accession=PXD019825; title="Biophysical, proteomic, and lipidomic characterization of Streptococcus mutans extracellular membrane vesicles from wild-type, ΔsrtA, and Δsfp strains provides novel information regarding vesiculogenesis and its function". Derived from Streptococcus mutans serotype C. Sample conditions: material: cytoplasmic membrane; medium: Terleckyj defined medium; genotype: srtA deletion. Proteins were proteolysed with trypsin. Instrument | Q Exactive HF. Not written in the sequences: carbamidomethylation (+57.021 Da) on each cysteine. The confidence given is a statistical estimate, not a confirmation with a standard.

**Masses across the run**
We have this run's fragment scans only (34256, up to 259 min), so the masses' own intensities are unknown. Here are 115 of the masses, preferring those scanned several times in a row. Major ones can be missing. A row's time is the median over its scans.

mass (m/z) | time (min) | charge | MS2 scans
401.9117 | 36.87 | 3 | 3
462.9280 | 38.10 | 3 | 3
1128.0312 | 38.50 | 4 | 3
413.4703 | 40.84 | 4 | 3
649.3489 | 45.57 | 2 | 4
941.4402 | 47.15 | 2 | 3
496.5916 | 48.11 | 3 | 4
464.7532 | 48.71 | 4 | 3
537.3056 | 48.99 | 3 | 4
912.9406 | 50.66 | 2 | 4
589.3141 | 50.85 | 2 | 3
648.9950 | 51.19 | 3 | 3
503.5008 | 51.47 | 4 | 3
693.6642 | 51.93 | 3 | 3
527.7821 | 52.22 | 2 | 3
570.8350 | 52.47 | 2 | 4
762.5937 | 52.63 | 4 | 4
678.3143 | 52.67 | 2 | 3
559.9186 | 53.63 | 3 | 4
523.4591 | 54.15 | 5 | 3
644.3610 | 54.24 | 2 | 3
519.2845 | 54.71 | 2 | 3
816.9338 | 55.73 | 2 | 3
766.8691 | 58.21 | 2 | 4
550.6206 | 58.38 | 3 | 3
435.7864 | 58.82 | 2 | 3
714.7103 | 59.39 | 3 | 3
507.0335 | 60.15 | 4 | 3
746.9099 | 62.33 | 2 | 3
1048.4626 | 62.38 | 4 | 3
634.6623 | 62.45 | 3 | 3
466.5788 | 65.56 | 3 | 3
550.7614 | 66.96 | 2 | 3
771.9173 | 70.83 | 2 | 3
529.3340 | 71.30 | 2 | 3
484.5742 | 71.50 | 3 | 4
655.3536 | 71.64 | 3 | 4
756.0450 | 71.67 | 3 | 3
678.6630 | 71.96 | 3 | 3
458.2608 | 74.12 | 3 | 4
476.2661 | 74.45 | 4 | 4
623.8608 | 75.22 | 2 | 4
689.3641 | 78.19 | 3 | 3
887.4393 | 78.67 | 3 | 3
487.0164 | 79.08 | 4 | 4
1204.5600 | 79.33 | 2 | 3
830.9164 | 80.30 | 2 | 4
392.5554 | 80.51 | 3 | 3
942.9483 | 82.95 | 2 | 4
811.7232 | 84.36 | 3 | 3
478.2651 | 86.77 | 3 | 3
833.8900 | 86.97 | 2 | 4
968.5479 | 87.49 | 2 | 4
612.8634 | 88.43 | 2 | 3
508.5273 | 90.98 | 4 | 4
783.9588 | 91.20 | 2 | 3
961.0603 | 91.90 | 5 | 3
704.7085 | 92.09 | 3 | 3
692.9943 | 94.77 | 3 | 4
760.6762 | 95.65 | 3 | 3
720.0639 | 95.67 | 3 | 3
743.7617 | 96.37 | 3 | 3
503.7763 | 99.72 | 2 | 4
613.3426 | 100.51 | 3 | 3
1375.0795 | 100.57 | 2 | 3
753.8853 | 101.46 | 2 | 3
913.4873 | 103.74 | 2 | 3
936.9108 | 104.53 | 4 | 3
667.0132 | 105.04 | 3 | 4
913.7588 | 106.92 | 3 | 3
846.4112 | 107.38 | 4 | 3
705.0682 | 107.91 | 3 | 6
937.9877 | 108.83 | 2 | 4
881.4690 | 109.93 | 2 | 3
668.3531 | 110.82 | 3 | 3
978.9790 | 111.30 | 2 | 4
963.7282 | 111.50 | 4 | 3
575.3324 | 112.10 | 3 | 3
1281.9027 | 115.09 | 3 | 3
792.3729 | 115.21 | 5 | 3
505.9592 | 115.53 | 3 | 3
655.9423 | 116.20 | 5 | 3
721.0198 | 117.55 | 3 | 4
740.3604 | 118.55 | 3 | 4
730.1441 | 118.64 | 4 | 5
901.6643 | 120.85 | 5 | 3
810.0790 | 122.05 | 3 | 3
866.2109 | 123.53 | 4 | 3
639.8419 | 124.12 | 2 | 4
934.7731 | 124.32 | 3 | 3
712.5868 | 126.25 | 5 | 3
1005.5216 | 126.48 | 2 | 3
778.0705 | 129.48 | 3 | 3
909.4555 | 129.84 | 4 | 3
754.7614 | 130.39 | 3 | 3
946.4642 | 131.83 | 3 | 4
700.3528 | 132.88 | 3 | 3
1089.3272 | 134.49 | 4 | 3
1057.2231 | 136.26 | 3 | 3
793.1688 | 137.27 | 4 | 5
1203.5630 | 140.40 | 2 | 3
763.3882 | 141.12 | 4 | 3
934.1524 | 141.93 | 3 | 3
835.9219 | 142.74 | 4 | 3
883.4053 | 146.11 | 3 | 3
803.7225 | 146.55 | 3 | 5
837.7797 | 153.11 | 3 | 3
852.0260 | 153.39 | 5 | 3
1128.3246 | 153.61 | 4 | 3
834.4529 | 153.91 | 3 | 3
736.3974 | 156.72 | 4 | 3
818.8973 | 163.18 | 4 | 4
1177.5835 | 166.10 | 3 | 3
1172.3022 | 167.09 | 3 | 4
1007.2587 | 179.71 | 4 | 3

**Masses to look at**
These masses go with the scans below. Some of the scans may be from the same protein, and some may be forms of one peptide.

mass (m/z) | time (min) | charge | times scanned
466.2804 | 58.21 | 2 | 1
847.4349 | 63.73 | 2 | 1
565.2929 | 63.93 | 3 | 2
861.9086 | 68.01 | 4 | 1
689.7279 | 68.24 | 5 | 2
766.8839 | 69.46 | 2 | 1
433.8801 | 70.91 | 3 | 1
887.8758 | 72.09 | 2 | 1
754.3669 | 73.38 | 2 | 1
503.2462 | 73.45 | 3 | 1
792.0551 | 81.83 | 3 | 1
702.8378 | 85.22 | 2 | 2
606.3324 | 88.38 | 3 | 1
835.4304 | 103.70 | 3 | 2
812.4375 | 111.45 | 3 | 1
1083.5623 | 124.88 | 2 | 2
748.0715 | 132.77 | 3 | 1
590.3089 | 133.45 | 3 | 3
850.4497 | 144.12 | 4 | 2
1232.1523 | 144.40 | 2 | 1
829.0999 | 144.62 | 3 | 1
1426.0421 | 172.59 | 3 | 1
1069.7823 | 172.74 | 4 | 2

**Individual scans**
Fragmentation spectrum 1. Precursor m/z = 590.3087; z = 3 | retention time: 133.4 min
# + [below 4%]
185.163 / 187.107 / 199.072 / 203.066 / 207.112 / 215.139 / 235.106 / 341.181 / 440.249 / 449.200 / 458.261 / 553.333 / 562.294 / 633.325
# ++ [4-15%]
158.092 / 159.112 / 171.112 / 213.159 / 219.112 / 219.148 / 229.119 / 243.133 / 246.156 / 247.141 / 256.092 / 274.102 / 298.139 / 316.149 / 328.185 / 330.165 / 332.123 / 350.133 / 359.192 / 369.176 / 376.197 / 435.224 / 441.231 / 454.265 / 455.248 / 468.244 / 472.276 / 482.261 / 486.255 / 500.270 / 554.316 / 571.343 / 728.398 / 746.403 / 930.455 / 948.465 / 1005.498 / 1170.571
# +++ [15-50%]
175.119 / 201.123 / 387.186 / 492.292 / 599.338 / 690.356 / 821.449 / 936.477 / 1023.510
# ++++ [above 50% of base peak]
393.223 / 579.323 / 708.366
Peptide call: LGTDLVFSDIESVFAR
Probability correct: 0.99
Assignments:
  579.323 y5
  708.366 y6
  393.223 y3
  492.292 y4
  387.186 b4
  175.119 y1
  821.449 y7
  690.356 y6-H2O
  1023.510 y9
  599.338 b6
  936.477 y8
  201.123 int. DL-CO
  948.465 b9
  500.270 b5
  246.156 y2
  376.197 y3-NH3
  369.176 b4-H2O
  350.133 int. FSD
  482.261 b5-H2O
  472.276 a5
  1170.571 y10
  229.119 int. DL
  332.123 int. FSD-H2O
  930.455 b9-H2O
  159.112 int. SV-CO
  328.185 int. DLV
  571.343 a6
  359.192 a4
  274.102 int. GTD
  330.165 int. TDL
  746.403 b7
  728.398 b7-H2O
  247.141 int. VF
  1005.498 y9-H2O
  243.133 int. IE
  213.159 int. LV
  219.148 int. VF-CO
  316.149 int. SDI
  158.092 y1-NH3
  171.112 b2
  256.092 int. GTD-H2O
  219.112 int. FA
  298.139 int. SDI-H2O
  187.107 int. SV
  203.066 int. SD
  207.112 int. FS-CO
  215.139 int. IE-CO
  562.294 y5-NH3
  449.200 int. VFSD
  185.163 int. LV-CO
  235.106 int. FS

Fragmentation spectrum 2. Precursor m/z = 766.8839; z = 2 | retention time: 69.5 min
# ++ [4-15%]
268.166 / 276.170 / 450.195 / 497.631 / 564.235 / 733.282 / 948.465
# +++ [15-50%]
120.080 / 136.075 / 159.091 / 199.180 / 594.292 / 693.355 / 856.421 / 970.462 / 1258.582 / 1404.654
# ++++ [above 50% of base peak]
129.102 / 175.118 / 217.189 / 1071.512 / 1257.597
Peptide call: KFWTNYVNFTGR
Probability correct: 0.99
Assignments:
  1257.597 y10
  175.118 y1
  1071.512 y9
  136.075 Y immonium
  970.462 y8
  1404.654 y11
  120.080 F immonium
  159.091 W immonium
  693.355 y6
  594.292 y5
  856.421 y7
  276.170 b2

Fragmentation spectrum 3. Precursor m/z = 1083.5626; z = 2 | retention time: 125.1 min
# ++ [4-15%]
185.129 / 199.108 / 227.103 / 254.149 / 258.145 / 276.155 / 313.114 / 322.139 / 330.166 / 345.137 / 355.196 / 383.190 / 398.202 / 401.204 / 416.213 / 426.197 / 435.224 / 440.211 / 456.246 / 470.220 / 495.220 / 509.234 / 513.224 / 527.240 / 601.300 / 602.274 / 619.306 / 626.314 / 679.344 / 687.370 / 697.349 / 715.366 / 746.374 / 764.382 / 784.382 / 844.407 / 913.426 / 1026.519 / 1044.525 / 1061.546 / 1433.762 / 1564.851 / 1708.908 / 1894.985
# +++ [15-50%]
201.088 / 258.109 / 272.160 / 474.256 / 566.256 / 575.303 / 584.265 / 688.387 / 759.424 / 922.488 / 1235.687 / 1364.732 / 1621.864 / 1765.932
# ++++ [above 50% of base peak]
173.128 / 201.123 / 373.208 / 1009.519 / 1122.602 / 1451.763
Peptide call: SLAEGSGLSEIISYALTTPEK
Probability correct: 0.99
Assignments:
  373.208 y3
  1451.763 y13
  1122.602 y10
  1009.519 y9
  201.123 b2
  173.128 a2
  1235.687 y11
  474.256 y4
  759.424 y7
  575.303 y5
  688.387 y6
  272.160 b3
  1364.732 y12
  1621.864 y15
  1765.932 y17
  922.488 y8
  201.088 int. AE
  584.265 b7-H2O
  258.109 int. AEG
  697.349 b8-H2O
  227.103 int. PE
  1708.908 y16
  1564.851 y14
  258.145 y2-H2O
  602.274 b7
  715.366 b8
  355.196 y3-H2O
  330.166 int. LSE
  913.426 b10-H2O
  254.149 b3-H2O
  435.224 int. ISYA
  401.204 b4
  440.211 b5-H2O
  687.370 a8
  1433.762 y13-H2O
  199.108 int. TP
  784.382 b9-H2O
  1026.519 b11-H2O
  322.139 int. SYA
  383.190 b4-H2O
  276.155 y2
  1044.525 b11
  185.129 int. LA
  456.246 y4-H2O

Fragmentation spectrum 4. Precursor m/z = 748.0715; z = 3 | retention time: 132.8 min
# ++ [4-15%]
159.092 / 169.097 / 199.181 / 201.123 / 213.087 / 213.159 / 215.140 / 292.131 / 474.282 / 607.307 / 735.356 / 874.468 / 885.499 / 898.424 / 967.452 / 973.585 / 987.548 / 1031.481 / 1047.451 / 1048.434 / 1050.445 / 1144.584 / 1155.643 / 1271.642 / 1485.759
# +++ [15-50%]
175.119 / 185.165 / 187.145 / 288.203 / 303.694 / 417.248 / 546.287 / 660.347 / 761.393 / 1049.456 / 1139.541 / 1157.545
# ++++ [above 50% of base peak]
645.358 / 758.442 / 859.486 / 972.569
Peptide call: KTDVYQYSATLLTLVEELR
Probability correct: 0.99
Assignments:
  859.486 y7
  645.358 y5
  972.569 y8
  758.442 y6
  185.165 int. LV-CO
  546.287 y4
  175.119 y1
  1139.541 b10-H2O
  288.203 y2
  1157.545 b10
  417.248 y3
  187.145 int. TL-CO
  215.140 int. TL
  213.159 int. LV
  292.131 int. YQ
  898.424 b7
  967.452 b8-H2O
  607.307 b5
  735.356 b6
Likely interfering peptide: IMREEFDKIGAVEMLAPALLTADLWR, 4+, precursor 747.90. Ions: y3 474.282, y5 660.347, y6 761.393, y10 1155.643

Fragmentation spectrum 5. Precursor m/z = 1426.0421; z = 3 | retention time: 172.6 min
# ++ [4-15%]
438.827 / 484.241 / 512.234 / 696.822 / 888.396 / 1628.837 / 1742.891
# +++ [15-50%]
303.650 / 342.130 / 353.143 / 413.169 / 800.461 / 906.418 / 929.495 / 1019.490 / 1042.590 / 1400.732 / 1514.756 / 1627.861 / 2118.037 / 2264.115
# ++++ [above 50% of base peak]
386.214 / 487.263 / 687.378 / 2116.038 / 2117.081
Peptide call: EYSDGIQILPEDAVPGESIFPYLDLDDEIIELSITPNR
Probability correct: 0.90
Assignments:
  487.263 y4
  386.214 y3
  687.378 y6
  1042.590 y9
  800.461 y7
  906.418 b8
  1019.490 b9
  1627.861 y14
  929.495 y8
  1514.756 y13
  413.169 int. PEDA
  342.130 int. PED
  512.234 int. PEDAV
  1742.891 y15
  484.241 int. PGESI
  888.396 b8-H2O

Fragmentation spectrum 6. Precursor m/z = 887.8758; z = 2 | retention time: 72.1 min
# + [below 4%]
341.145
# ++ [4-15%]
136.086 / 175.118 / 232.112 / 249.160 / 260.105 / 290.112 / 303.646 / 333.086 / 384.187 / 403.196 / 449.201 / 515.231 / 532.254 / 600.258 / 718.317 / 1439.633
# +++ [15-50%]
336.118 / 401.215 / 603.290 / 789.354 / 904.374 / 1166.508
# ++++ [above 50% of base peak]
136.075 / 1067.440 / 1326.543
Peptide call: GDYICVYDADAMPER
Probability correct: 0.99
Assignments:
  136.075 Y immonium
  1326.543 y11
  1067.440 y9
  336.118 b3
  1166.508 y10
  603.290 y5
  789.354 y7
  904.374 y8
  401.215 y3
  384.187 y3-NH3
  175.118 y1
  232.112 int. CV-CO
  718.317 y6
  532.254 y4
  260.105 int. CV
  449.201 b4
  1439.633 y12
  515.231 y4-NH3

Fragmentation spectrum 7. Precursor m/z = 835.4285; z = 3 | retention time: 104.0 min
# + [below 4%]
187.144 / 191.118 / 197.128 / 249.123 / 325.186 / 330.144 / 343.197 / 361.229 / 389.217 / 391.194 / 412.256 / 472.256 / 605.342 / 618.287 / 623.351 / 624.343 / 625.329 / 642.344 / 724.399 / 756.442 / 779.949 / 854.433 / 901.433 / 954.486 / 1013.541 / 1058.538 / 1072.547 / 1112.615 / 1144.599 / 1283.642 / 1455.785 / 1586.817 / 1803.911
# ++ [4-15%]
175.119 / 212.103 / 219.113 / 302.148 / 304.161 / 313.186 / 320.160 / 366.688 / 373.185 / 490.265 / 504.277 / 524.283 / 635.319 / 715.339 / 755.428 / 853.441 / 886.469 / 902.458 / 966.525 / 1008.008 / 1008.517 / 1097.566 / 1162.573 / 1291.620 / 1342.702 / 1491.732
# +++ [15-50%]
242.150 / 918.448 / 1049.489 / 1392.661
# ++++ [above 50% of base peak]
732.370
Peptide call: AVAFTPNPSKVTELMWPMTVER
Probability correct: 0.99
Assignments:
  732.370 y6
  918.448 y7
  1049.489 y8
  1392.661 y11
  242.150 b3
  1162.573 y9
  1491.732 y12
  175.119 y1
  313.186 int. PSK
  1008.517 y17^2+i
  635.319 y5
  1291.620 y10
  212.103 int. PN
  504.277 y4
  1342.702 b13
  320.160 int. AFT
  366.688 y6^2
  490.265 b5
  1008.008 y17^2
  219.113 int. AF
  302.148 int. AFT-H2O
  524.283 int. PNPSK
  902.458 y15^2
  715.339 y6-NH3
  304.161 y2
  1586.817 b15
  1803.911 y15
  191.118 int. AF-CO
  249.123 int. FT
  1058.538 y18^2
  642.344 int. PSKVTE
  1455.785 b14
  623.351 int. PNPSKV
  1112.615 b11
  389.217 b4
  472.256 b5-H2O
  412.256 int. PSKV
  618.287 y5-NH3
  1013.541 b10

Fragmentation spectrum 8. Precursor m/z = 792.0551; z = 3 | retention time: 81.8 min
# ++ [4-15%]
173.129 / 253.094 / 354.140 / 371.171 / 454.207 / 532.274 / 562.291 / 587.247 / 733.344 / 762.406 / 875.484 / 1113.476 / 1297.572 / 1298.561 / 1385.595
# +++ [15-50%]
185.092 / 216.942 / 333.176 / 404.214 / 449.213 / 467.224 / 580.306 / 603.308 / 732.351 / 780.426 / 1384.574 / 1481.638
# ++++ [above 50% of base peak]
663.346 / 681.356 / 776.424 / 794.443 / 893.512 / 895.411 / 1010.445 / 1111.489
Peptide call: ITHDLTIVPSWTDYEAQAGEK
Probability correct: 0.99
Assignments:
  663.346 b6-H2O
  776.424 b7-H2O
  893.512 b8
  1111.489 y10
  895.411 y8
  1010.445 y9
  681.356 b6
  794.443 b7
  603.308 y6
  732.351 y7
  1481.638 y13
  404.214 y4
  467.224 b4
  333.176 y3
  580.306 b5
  449.213 b4-H2O
  185.092 int. PS
  532.274 y5
  875.484 b8-H2O
  587.247 int. PSWTD
  1297.572 y11
  371.171 int. PSW
  562.291 b5-H2O
  354.140 int. THD
  253.094 int. HD

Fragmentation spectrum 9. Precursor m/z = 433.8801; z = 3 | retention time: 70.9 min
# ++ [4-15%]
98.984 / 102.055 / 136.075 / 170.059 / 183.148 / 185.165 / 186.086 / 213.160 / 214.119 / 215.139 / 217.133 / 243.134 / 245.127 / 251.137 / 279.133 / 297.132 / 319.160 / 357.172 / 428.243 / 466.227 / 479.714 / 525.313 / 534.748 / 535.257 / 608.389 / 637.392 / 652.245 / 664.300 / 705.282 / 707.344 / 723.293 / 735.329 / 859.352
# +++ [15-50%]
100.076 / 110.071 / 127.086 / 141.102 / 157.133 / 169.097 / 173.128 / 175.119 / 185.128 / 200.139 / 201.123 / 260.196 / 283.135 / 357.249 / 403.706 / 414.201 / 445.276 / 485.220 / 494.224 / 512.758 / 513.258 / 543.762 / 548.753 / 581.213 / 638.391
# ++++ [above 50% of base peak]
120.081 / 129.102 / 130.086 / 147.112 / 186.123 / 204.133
Peptide call: NVVLEAAVFDGK with a calcium ion in place of two protons (+37.947 Da); the site is not settled
Probability correct: 0.90
Assignments:
  129.102 y1-H2O
  186.123 a2
  147.112 y1
  120.081 F immonium
  204.133 y2
  130.086 y1-NH3
  543.762 y10^2
  494.224 y9^2
  485.220 y9-H2O^2
  534.748 y10-H2O^2
  466.227 y4
  664.300 b6
  319.160 y3
  735.329 b7
  214.119 b2

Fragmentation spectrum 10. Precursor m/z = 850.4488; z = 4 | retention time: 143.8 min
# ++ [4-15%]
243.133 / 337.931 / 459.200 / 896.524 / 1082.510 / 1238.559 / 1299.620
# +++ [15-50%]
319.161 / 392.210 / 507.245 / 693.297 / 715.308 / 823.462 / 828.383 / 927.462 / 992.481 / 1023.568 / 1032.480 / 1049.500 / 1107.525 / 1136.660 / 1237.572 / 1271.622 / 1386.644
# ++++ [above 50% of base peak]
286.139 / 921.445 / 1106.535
Peptide call: DLIEEDLVITVADKPVALAGVMGGAATEIDASSK
Probability correct: 0.90
Assignments:
  1106.535 y12
  286.139 int. VAD
  921.445 y9
  392.210 y4
  1049.500 y11
  927.462 b8
  1237.572 y13
  992.481 y10
  715.308 b6
  828.383 b7
  507.245 y5
  1032.480 y11-NH3
  243.133 int. IE

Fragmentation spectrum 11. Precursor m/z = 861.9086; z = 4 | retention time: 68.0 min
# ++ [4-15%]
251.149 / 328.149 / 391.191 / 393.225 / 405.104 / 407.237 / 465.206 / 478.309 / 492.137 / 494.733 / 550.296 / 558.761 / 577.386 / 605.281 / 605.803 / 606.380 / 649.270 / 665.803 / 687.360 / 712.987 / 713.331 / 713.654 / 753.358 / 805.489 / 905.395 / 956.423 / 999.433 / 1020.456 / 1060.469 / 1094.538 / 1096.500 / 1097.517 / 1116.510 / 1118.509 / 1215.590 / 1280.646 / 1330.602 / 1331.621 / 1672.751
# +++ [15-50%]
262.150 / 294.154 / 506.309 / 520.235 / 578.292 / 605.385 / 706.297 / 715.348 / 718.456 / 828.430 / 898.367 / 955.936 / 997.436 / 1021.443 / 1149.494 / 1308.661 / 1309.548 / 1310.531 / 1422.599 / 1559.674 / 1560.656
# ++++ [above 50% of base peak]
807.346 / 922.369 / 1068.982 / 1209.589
Peptide call: LVVGHVLSCEDVPETHLHLCQVDTGEEESR
Probability correct: 0.99
Assignments:
  1209.589 b11
  1068.982 y18^2
  922.369 y8
  807.346 y7
  1559.674 y13
  718.456 b7
  706.297 y6
  605.385 b6
  1021.443 y9
  1308.661 b12
  1309.548 y11
  506.309 b5
  262.150 y2
  1422.599 y12
  955.936 y16^2
  578.292 int. PETHL
  294.154 int. VGH
  715.348 int. PETHLH
  1149.494 y10
  520.235 y4
  393.225 int. VVGH
  805.489 b8
  492.137 int. SCED
  465.206 int. PETH
  405.104 int. CED
  1060.469 y18-NH3^2
  1118.509 y19^2
  712.987 y18^3
  391.191 y3
  1672.751 y14
  251.149 int. HL
  649.270 y5
  478.309 a5
  905.395 y15^2
  1020.456 y17^2
  328.149 int. PET
  407.237 int. GHVL

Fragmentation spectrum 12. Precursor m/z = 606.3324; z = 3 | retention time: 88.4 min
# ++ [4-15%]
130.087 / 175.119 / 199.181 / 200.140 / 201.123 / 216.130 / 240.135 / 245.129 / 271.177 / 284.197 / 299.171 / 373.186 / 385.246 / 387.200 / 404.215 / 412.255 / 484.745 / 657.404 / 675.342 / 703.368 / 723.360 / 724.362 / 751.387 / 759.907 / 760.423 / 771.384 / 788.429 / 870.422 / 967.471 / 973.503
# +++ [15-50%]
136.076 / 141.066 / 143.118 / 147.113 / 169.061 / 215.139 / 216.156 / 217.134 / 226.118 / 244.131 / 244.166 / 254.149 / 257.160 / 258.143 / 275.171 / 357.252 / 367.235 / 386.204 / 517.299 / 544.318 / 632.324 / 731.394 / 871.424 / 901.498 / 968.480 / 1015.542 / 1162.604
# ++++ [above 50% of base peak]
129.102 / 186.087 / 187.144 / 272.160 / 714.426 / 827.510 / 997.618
Peptide call: ANIIDKFNGLVDLEQK
Probability correct: 0.99
Assignments:
  186.087 b2
  129.102 y1-H2O
  632.324 y5
  731.394 y6
  169.061 b2-NH3
  517.299 y4
  258.143 y2-NH3
  1015.542 y9
  275.171 y2
  901.498 y8
  1162.604 y10
  147.113 y1
  386.204 y3-H2O
  257.160 y2-H2O
  299.171 b3
  703.368 y12^2
  759.907 y13^2
  130.087 y1-NH3
  973.503 b9
  404.215 y3
  412.255 b4
  271.177 a3
Likely interfering peptide: TLGIIGLGAIGAR, 2+, precursor 606.38. Ions: y1 175.119, b2 215.139, b3 272.160, b4 385.246, y6 544.318, y7 657.404, y8 714.426, y9 827.510, y11 997.618

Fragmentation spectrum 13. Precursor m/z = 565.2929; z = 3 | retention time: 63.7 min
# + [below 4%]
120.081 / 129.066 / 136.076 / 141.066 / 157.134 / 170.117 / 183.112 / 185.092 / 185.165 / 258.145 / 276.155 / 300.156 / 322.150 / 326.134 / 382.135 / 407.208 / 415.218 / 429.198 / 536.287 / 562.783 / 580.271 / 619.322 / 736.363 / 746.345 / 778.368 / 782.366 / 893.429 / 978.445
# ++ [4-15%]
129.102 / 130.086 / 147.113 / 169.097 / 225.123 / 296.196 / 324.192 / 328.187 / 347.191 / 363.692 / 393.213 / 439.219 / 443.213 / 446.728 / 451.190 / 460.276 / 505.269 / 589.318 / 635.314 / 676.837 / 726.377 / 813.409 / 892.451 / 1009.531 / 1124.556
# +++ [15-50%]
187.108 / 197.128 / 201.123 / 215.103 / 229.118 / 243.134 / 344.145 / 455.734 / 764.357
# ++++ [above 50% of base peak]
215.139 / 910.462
Peptide call: ELVDIDVPSHELAEK
Probability correct: 0.99
Assignments:
  910.462 y8
  215.139 a2
  344.145 int. DID
  455.734 y8^2
  201.123 int. DI-CO
  229.118 int. DI
  187.108 int. VD-CO
  197.128 int. VP
  215.103 int. VD
  243.134 b2
  813.409 y7
  443.213 int. VDID
  1124.556 y10
  635.314 int. PSHELA
  726.377 y6
  129.102 y1-H2O
  505.269 y9^2
  147.113 y1
  451.190 int. PSHE
  1009.531 y9
  460.276 y4
  225.123 b2-H2O
  439.219 b4-H2O
  324.192 b3-H2O
  589.318 y5
  130.086 y1-NH3
  892.451 y8-H2O
  363.692 y6^2
  328.187 int. LVD
  676.837 y12^2
  446.728 y8-H2O^2
  347.191 y3
  407.208 y7^2
  258.145 y2-H2O
  562.783 y10^2
  619.322 y11^2
  185.092 int. PS
  276.155 y2
  322.150 int. PSH
  893.429 y8-NH3

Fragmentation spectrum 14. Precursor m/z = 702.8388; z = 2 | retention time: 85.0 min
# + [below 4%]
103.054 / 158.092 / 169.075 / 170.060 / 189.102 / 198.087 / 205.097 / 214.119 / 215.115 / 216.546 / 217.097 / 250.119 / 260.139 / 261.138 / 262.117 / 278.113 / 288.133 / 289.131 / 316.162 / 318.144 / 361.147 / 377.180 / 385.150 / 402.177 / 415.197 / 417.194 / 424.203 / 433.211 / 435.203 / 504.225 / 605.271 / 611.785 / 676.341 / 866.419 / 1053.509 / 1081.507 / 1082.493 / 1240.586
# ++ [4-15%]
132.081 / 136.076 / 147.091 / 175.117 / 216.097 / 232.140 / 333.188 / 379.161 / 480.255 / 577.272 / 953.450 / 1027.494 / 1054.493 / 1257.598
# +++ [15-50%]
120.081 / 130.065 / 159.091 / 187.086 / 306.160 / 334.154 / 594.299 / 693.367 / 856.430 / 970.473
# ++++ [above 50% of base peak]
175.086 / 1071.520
Compared with scan 2, this peptide measures about 128.09 Da lighter. Shared peaks include scan 2's y1, y5, y6, y7, y8, y9 and y10.
Peptide call: FWTNYVNFTGR
Probability correct: 0.99
Assignments:
  1071.520 y9
  693.367 y6
  120.081 F immonium
  306.160 a2
  970.473 y8
  594.299 y5
  856.430 y7
  159.091 W immonium
  334.154 b2
  480.255 y4
  333.188 y3
  216.097 int. TN
  232.140 y2
  379.161 int. TNY
  1257.598 y10
  175.117 y1
  577.272 y5-NH3
  136.076 Y immonium
  953.450 y8-NH3
  288.133 int. WT
  316.162 y3-NH3
  1053.509 y9-H2O
  278.113 int. NY
  377.180 int. NYV
  435.203 b3
  262.117 int. NF
  158.092 y1-NH3
  402.177 int. WTN
  198.087 int. TN-H2O
  215.115 y2-NH3
  250.119 int. NY-CO
  676.341 y6-NH3
  260.139 int. WT-CO
  417.194 b3-H2O
  214.119 int. VN

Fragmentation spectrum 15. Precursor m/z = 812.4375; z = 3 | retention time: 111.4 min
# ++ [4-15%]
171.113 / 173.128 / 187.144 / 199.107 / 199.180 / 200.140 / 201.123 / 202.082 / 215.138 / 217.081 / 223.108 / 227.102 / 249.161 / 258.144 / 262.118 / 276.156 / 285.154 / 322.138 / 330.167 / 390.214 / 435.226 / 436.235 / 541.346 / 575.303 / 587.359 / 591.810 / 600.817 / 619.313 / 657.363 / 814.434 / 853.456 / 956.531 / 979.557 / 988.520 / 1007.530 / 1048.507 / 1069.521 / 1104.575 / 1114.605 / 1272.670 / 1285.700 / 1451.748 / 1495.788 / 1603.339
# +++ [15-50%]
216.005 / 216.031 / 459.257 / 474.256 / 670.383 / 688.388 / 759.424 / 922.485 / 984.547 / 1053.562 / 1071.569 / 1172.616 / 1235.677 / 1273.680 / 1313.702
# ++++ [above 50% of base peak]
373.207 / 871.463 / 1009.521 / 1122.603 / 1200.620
Compared with scan 3, this peptide measures about 269.18 Da heavier. The peaks in common include scan 3's y5, y6, y7, y8, y9, y10, y11 and y13. Shifted by that mass: that scan's b3 to 541.346 (b5 here), b4 to 670.383 (b6 here), b7 to 871.463 (b9 here), b8 to 984.547 (b10 here), b11 to 1313.702 (b13 here).
Peptide call: IRSLAEGSGLSEIISYALTTPEK
Probability correct: 0.99
Assignments:
  1200.620 b12
  373.207 y3
  1009.521 y9
  1122.603 y10
  871.463 b9
  922.485 y8
  474.256 y4
  984.547 b10
  759.424 y7
  1313.702 b13
  688.388 y6
  670.383 b6
  1053.562 b11-H2O
  1235.677 y11
  1071.569 b11
  575.303 y5
  187.144 int. LT-CO
  591.810 b12-H2O^2
  217.081 int. SE
  227.102 int. PE
  541.346 b5
  600.817 b12^2
  202.082 int. GSG
  201.123 int. SL
  814.434 b8
  173.128 int. SL-CO
  258.144 y2-H2O
  322.138 int. SYA
  199.107 int. TP
  171.113 int. GL
  435.226 int. ISYA
  657.363 b13^2
  853.456 b9-H2O
  1451.748 y13
  215.138 int. LT
  276.156 y2
  330.167 int. LSE
  436.235 b9^2

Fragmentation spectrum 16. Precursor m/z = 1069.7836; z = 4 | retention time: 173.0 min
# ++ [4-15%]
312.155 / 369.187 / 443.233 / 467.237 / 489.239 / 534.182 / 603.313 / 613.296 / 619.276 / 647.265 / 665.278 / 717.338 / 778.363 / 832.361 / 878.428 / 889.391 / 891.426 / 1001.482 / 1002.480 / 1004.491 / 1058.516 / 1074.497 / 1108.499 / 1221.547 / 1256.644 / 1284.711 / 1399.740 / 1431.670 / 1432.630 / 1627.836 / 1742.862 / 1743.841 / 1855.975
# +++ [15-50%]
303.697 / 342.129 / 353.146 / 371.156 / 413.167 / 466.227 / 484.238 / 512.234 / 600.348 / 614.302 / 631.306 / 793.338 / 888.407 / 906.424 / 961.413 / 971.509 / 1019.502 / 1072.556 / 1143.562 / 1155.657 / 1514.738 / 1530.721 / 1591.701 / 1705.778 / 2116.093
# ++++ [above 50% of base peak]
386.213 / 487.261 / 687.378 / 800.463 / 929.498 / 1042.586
The same neutral mass as scan 5, at another charge and at about the same time. The peaks in common include that scan's y3, y4, y6, y7, y8, y9, y14 and y15.
Peptide call: EYSDGIQILPEDAVPGESIFPYLDLDDEIIELSITPNR
Probability correct: 0.99
Assignments:
  487.261 y4
  687.378 y6
  386.213 y3
  929.498 y8
  800.463 y7
  1042.586 y9
  600.348 y5
  1019.502 b9
  906.424 b8
  342.129 int. PED
  631.306 int. PGESIF
  413.167 int. PEDA
  2116.093 y18
  484.238 int. PGESI
  512.234 int. PEDAV
  1530.721 b14
  1155.657 y10
  371.156 int. PGES
  888.407 b8-H2O
  793.338 b7
  369.187 y3-NH3
  1742.862 y15
  647.265 b6-H2O
  1002.480 b9-NH3
  1001.482 b9-H2O
  1284.711 y11
  665.278 b6
  1627.836 y14
  534.182 b5-H2O
  878.428 a8
  1399.740 y12
  1855.975 y16
  1431.670 b13
  889.391 b8-NH3

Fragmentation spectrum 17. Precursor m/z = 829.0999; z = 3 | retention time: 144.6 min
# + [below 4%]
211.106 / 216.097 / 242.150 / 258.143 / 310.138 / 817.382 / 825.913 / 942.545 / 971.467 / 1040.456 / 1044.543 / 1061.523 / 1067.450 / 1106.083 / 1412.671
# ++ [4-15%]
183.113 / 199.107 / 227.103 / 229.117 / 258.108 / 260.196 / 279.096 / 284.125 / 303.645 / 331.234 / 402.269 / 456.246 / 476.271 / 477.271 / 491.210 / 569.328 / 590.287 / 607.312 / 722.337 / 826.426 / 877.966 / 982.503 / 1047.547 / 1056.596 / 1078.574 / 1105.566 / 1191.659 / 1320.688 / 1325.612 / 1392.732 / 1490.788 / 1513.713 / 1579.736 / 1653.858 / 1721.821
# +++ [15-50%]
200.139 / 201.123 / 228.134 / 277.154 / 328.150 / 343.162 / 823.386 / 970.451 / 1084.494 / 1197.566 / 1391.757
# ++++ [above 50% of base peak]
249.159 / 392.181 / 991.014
Peptide call: LYDIPETYVAELNLNALEAALK with a sodium ion in place of a proton (+21.982 Da); the site is not settled
Probability correct: 0.90
Assignments:
  392.181 b3
  991.014 y18^2
  249.159 a2
  228.134 int. LN
  277.154 b2
  200.139 int. LN-CO
  1391.757 y13
  201.123 int. DI-CO
  328.150 int. PET
  227.103 int. PE
  402.269 y4
  260.196 y2
  229.117 int. DI
  279.096 int. YD
  877.966 y16^2
  1320.688 y12
  491.210 int. PETY
  1078.574 y10
  982.503 y18-NH3^2
  1653.858 y15
  1047.547 y19^2
  1191.659 y11
  331.234 y3
  199.107 int. PE-CO
  310.138 int. PET-H2O

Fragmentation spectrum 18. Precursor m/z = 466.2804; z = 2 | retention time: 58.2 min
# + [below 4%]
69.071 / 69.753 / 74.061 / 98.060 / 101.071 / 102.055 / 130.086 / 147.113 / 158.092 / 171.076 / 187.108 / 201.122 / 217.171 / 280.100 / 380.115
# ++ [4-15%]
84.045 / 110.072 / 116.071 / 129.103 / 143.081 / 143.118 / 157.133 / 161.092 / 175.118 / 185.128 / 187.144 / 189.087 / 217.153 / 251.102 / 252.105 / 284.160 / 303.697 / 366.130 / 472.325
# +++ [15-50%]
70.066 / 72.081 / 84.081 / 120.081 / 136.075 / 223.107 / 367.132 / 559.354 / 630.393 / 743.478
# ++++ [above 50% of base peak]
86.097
Peptide call: STIASLLAR
Probability correct: 0.99
Assignments:
  86.097 L/I immonium
  630.393 y6
  559.354 y5
  743.478 y7
  175.118 y1
  284.160 b3-H2O
  189.087 b2
  161.092 a2
  185.128 int. IA
  157.133 int. IA-CO
  472.325 y4
  74.061 T immonium
  171.076 b2-H2O
  201.122 int. SL
  158.092 y1-NH3

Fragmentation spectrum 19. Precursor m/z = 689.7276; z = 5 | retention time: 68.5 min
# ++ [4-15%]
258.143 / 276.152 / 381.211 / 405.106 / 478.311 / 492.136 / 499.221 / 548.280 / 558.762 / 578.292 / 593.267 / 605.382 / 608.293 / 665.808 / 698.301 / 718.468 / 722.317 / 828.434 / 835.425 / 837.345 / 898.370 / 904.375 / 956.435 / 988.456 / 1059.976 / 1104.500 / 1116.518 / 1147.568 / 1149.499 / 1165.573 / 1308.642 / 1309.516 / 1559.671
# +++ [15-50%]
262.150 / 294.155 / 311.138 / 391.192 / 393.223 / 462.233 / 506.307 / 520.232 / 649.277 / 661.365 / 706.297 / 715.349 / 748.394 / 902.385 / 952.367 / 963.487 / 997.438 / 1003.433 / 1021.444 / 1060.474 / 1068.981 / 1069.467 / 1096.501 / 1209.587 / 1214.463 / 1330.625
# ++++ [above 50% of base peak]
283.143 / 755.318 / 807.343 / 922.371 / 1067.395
Same neutral mass as scan 11, in a different charge state and at about the same time. Shared peaks include scan 11's y5, y6, y7, y8, y9, y10, y13 and y18^2.
Peptide call: LVVGHVLSCEDVPETHLHLCQVDTGEEESR
Probability correct: 0.99
Assignments:
  922.371 y8
  807.343 y7
  706.297 y6
  1068.981 y18^2
  520.232 y4
  506.307 b5
  294.155 int. VGH
  262.150 y2
  1209.587 b11
  1003.433 y9-H2O
  1021.444 y9
  393.223 int. VVGH
  649.277 y5
  1060.474 y18-NH3^2
  391.192 y3
  715.349 int. PETHLH
  1309.516 y11
  1059.976 y18-H2O^2
  405.106 int. CED
  492.136 int. SCED
  1559.671 y13
  578.292 int. PETHL
  478.311 a5
  1149.499 y10

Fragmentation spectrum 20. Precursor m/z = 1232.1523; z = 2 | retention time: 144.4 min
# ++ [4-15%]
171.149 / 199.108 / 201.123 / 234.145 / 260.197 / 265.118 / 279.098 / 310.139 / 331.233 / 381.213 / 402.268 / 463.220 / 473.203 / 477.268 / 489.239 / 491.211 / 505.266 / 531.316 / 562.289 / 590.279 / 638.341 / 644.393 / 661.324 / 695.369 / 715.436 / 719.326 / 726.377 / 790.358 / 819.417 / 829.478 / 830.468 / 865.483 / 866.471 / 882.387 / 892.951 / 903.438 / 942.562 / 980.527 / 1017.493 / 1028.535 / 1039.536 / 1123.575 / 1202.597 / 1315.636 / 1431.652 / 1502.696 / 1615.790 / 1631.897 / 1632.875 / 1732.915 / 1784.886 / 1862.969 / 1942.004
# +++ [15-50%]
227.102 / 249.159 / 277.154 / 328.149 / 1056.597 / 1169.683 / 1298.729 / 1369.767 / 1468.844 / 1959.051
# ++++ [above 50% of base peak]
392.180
Compared with scan 17, the neutral mass is about 21.99 Da lighter. Recurring here: that scan's b2, b3, y2, y3 and y4. Shifted by that mass: scan 17's y10 to 1056.597, y11 to 1169.683, y12 to 1298.729, y13 to 1369.767, y15 to 1631.897.
Peptide call: LYDIPETYVAELNLNALEAALK
Probability correct: 0.99
Assignments:
  392.180 b3
  1369.767 y13
  1959.051 y18
  1056.597 y10
  249.159 a2
  1468.844 y14
  1298.729 y12
  1169.683 y11
  328.149 int. PET
  277.154 b2
  227.102 int. PE
  491.211 int. PETY
  829.478 y8
  590.279 int. PETYV
  310.139 int. PET-H2O
  463.220 int. YVAE
  1631.897 y15
  402.268 y4
  942.562 y9
  477.268 a4
  279.098 int. YD
  531.316 y5
  1732.915 y16
  644.393 y6
  715.436 y7
  331.233 y3
  199.108 int. PE-CO
  505.266 b4
  265.118 int. TY
  1942.004 y18-NH3
  260.197 y2

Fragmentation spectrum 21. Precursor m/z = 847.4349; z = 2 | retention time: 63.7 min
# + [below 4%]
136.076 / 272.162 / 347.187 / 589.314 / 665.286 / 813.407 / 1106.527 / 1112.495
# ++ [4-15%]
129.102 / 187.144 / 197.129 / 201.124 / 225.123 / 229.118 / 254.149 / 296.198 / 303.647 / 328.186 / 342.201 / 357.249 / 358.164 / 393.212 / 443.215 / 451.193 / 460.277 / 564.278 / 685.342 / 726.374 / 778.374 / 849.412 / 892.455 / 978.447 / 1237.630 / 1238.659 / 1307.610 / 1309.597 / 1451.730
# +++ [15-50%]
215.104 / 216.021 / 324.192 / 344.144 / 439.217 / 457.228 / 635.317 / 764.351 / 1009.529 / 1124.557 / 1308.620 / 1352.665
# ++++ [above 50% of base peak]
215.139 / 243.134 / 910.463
Same neutral mass as scan 13, at another charge and at about the same time. Recurring here: that scan's y3, y4, y5, y6, y7, y8, y9 and y10.
Peptide call: ELVDIDVPSHELAEK
Probability correct: 0.99
Assignments:
  910.463 y8
  215.139 a2
  243.134 b2
  1124.557 y10
  1352.665 y12
  1009.529 y9
  457.228 b4
  439.217 b4-H2O
  344.144 int. DID
  215.104 int. VD
  324.192 b3-H2O
  635.317 int. PSHELA
  443.215 int. VDID
  1237.630 y11
  197.129 int. VP
  564.278 int. PSHEL
  892.455 y8-H2O
  451.193 int. PSHE
  225.123 b2-H2O
  726.374 y6
  201.124 int. DI-CO
  129.102 y1-H2O
  460.277 y4
  328.186 int. LVD
  342.201 b3
  685.342 b6
  229.118 int. DI
  1451.730 y13
  813.407 y7
  347.187 y3
  589.314 y5

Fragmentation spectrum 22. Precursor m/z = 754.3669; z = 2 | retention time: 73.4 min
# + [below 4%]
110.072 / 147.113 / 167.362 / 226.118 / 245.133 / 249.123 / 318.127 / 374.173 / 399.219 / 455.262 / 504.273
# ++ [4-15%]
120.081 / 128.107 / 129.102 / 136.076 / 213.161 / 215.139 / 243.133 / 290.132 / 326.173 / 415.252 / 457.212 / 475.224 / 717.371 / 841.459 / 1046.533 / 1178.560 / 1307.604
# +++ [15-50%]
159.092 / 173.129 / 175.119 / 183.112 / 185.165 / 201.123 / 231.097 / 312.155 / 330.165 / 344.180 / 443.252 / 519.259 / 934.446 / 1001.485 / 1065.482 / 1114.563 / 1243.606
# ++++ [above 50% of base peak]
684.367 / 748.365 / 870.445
Peptide call: VTELMWPM[Oxidation]TVER
Probability correct: 0.99
Assignments:
  748.365 y6
  684.367 y6-CH4SO
  870.445 y7-CH4SO
  934.446 y7
  1001.485 y8-CH4SO
  183.112 b2-H2O
  312.155 b3-H2O
  1065.482 y8
  330.165 b3
  344.180 int. TEL
  1114.563 y9-CH4SO
  201.123 b2
  443.252 b4
  159.092 W immonium
  175.119 y1
  173.129 a2
  231.097 int. TE
  1243.606 y10-CH4SO
  243.133 int. EL
  1178.560 y9
  215.139 int. EL-CO
  475.224 int. TELM
  415.252 a4
  1307.604 y10
  290.132 int. MW-CO
  326.173 int. TEL-H2O
  245.133 int. LM
  504.273 y4
  318.127 int. MW
  374.173 int. ELM

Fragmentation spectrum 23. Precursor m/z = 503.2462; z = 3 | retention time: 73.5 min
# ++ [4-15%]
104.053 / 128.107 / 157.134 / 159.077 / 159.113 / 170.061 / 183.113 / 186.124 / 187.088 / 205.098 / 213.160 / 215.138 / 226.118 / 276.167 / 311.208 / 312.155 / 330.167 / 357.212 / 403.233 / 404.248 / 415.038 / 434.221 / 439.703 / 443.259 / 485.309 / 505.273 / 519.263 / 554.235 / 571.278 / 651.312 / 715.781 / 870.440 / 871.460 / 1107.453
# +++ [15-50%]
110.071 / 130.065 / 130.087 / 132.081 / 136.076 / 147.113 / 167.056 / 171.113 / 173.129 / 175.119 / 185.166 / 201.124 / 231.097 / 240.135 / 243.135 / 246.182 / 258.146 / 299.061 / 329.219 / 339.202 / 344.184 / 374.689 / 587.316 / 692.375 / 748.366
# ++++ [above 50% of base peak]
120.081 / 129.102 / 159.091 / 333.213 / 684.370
The same neutral mass as scan 22, in a different charge state and at about the same time. Recurring here: that scan's b2, b3, b4, y1 and y6.
Peptide call: VTELMWPM[Oxidation]TVER
Probability correct: 0.99
Assignments:
  159.091 W immonium
  684.370 y6-CH4SO
  748.366 y6
  173.129 a2
  175.119 y1
  374.689 y6^2
  344.184 int. TEL
  201.124 b2
  587.316 y5-CH4SO
  651.312 y5
  104.053 M immonium
  183.113 b2-H2O
  312.155 b3-H2O
  403.233 y3
  330.167 b3
  443.259 b4

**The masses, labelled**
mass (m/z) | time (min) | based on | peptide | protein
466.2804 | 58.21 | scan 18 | STIASLLAR | AAA family ATPase (A0AAX1K3X2)
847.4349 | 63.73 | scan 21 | ELVDIDVPSHELAEK | pheT
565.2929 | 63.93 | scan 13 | ELVDIDVPSHELAEK | pheT
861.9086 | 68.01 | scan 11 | LVVGHVLSCEDVPETHLHLCQVDTGEEESR | pheT
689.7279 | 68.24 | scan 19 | LVVGHVLSCEDVPETHLHLCQVDTGEEESR | pheT
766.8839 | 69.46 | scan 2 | KFWTNYVNFTGR | DUF805 domain-containing protein (A0AAX1K090)
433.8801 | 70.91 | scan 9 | NVVLEAAVFDGK with a calcium ion in place of two protons (+37.947 Da) (unlocalised) | pheT
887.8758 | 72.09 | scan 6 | GDYICVYDADAMPER | Glycosyltransferase family 2 protein (A0AAX1K335)
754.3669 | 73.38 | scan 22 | VTELMWPM[Oxidation]TVER | a variant or close relative of pheT
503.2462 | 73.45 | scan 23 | VTELMWPM[Oxidation]TVER | a variant or close relative of pheT
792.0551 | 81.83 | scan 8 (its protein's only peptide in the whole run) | ITHDLTIVPSWTDYEAQAGEK | prmA (rests on one peptide)
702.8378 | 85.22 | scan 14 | FWTNYVNFTGR | DUF805 domain-containing protein (A0AAX1K090)
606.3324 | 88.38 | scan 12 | ANIIDKFNGLVDLEQK | cca
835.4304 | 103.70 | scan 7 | AVAFTPNPSKVTELMWPMTVER | a variant or close relative of pheT
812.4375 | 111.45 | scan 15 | IRSLAEGSGLSEIISYALTTPEK | a variant or close relative of pheT
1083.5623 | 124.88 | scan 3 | SLAEGSGLSEIISYALTTPEK | a variant or close relative of pheT
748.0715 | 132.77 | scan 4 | KTDVYQYSATLLTLVEELR | cca
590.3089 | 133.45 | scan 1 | LGTDLVFSDIESVFAR | pheT
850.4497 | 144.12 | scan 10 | DLIEEDLVITVADKPVALAGVMGGAATEIDASSK | pheT
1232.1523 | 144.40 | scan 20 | LYDIPETYVAELNLNALEAALK | a variant or close relative of pheT
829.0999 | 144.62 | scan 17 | LYDIPETYVAELNLNALEAALK, carrying a sodium ion in place of a proton (+21.982 Da) at an undetermined site | a variant or close relative of pheT
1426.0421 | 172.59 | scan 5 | EYSDGIQILPEDAVPGESIFPYLDLDDEIIELSITPNR | pheT
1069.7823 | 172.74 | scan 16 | EYSDGIQILPEDAVPGESIFPYLDLDDEIIELSITPNR | pheT

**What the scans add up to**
- Scans 1, 3, 5, 7, 9, 10, 11, 13, 15, 16, 17, 19, 20, 21, 22 and 23: 11 peptides of Phenylalanine--tRNA ligase beta subunit (pheT, Q8CWX2) or of its close relatives.
- Scans 2 and 14: 2 peptides of DUF805 domain-containing protein (IGS65_004860, A0AAX1K090). These scans cover residues 7-18 of its 208 residues.
- Scans 4 and 12: 2 peptides of CCA-adding enzyme (cca, Q8DUL8). These scans cover residues 129-144 and 305-323 of its 401 residues.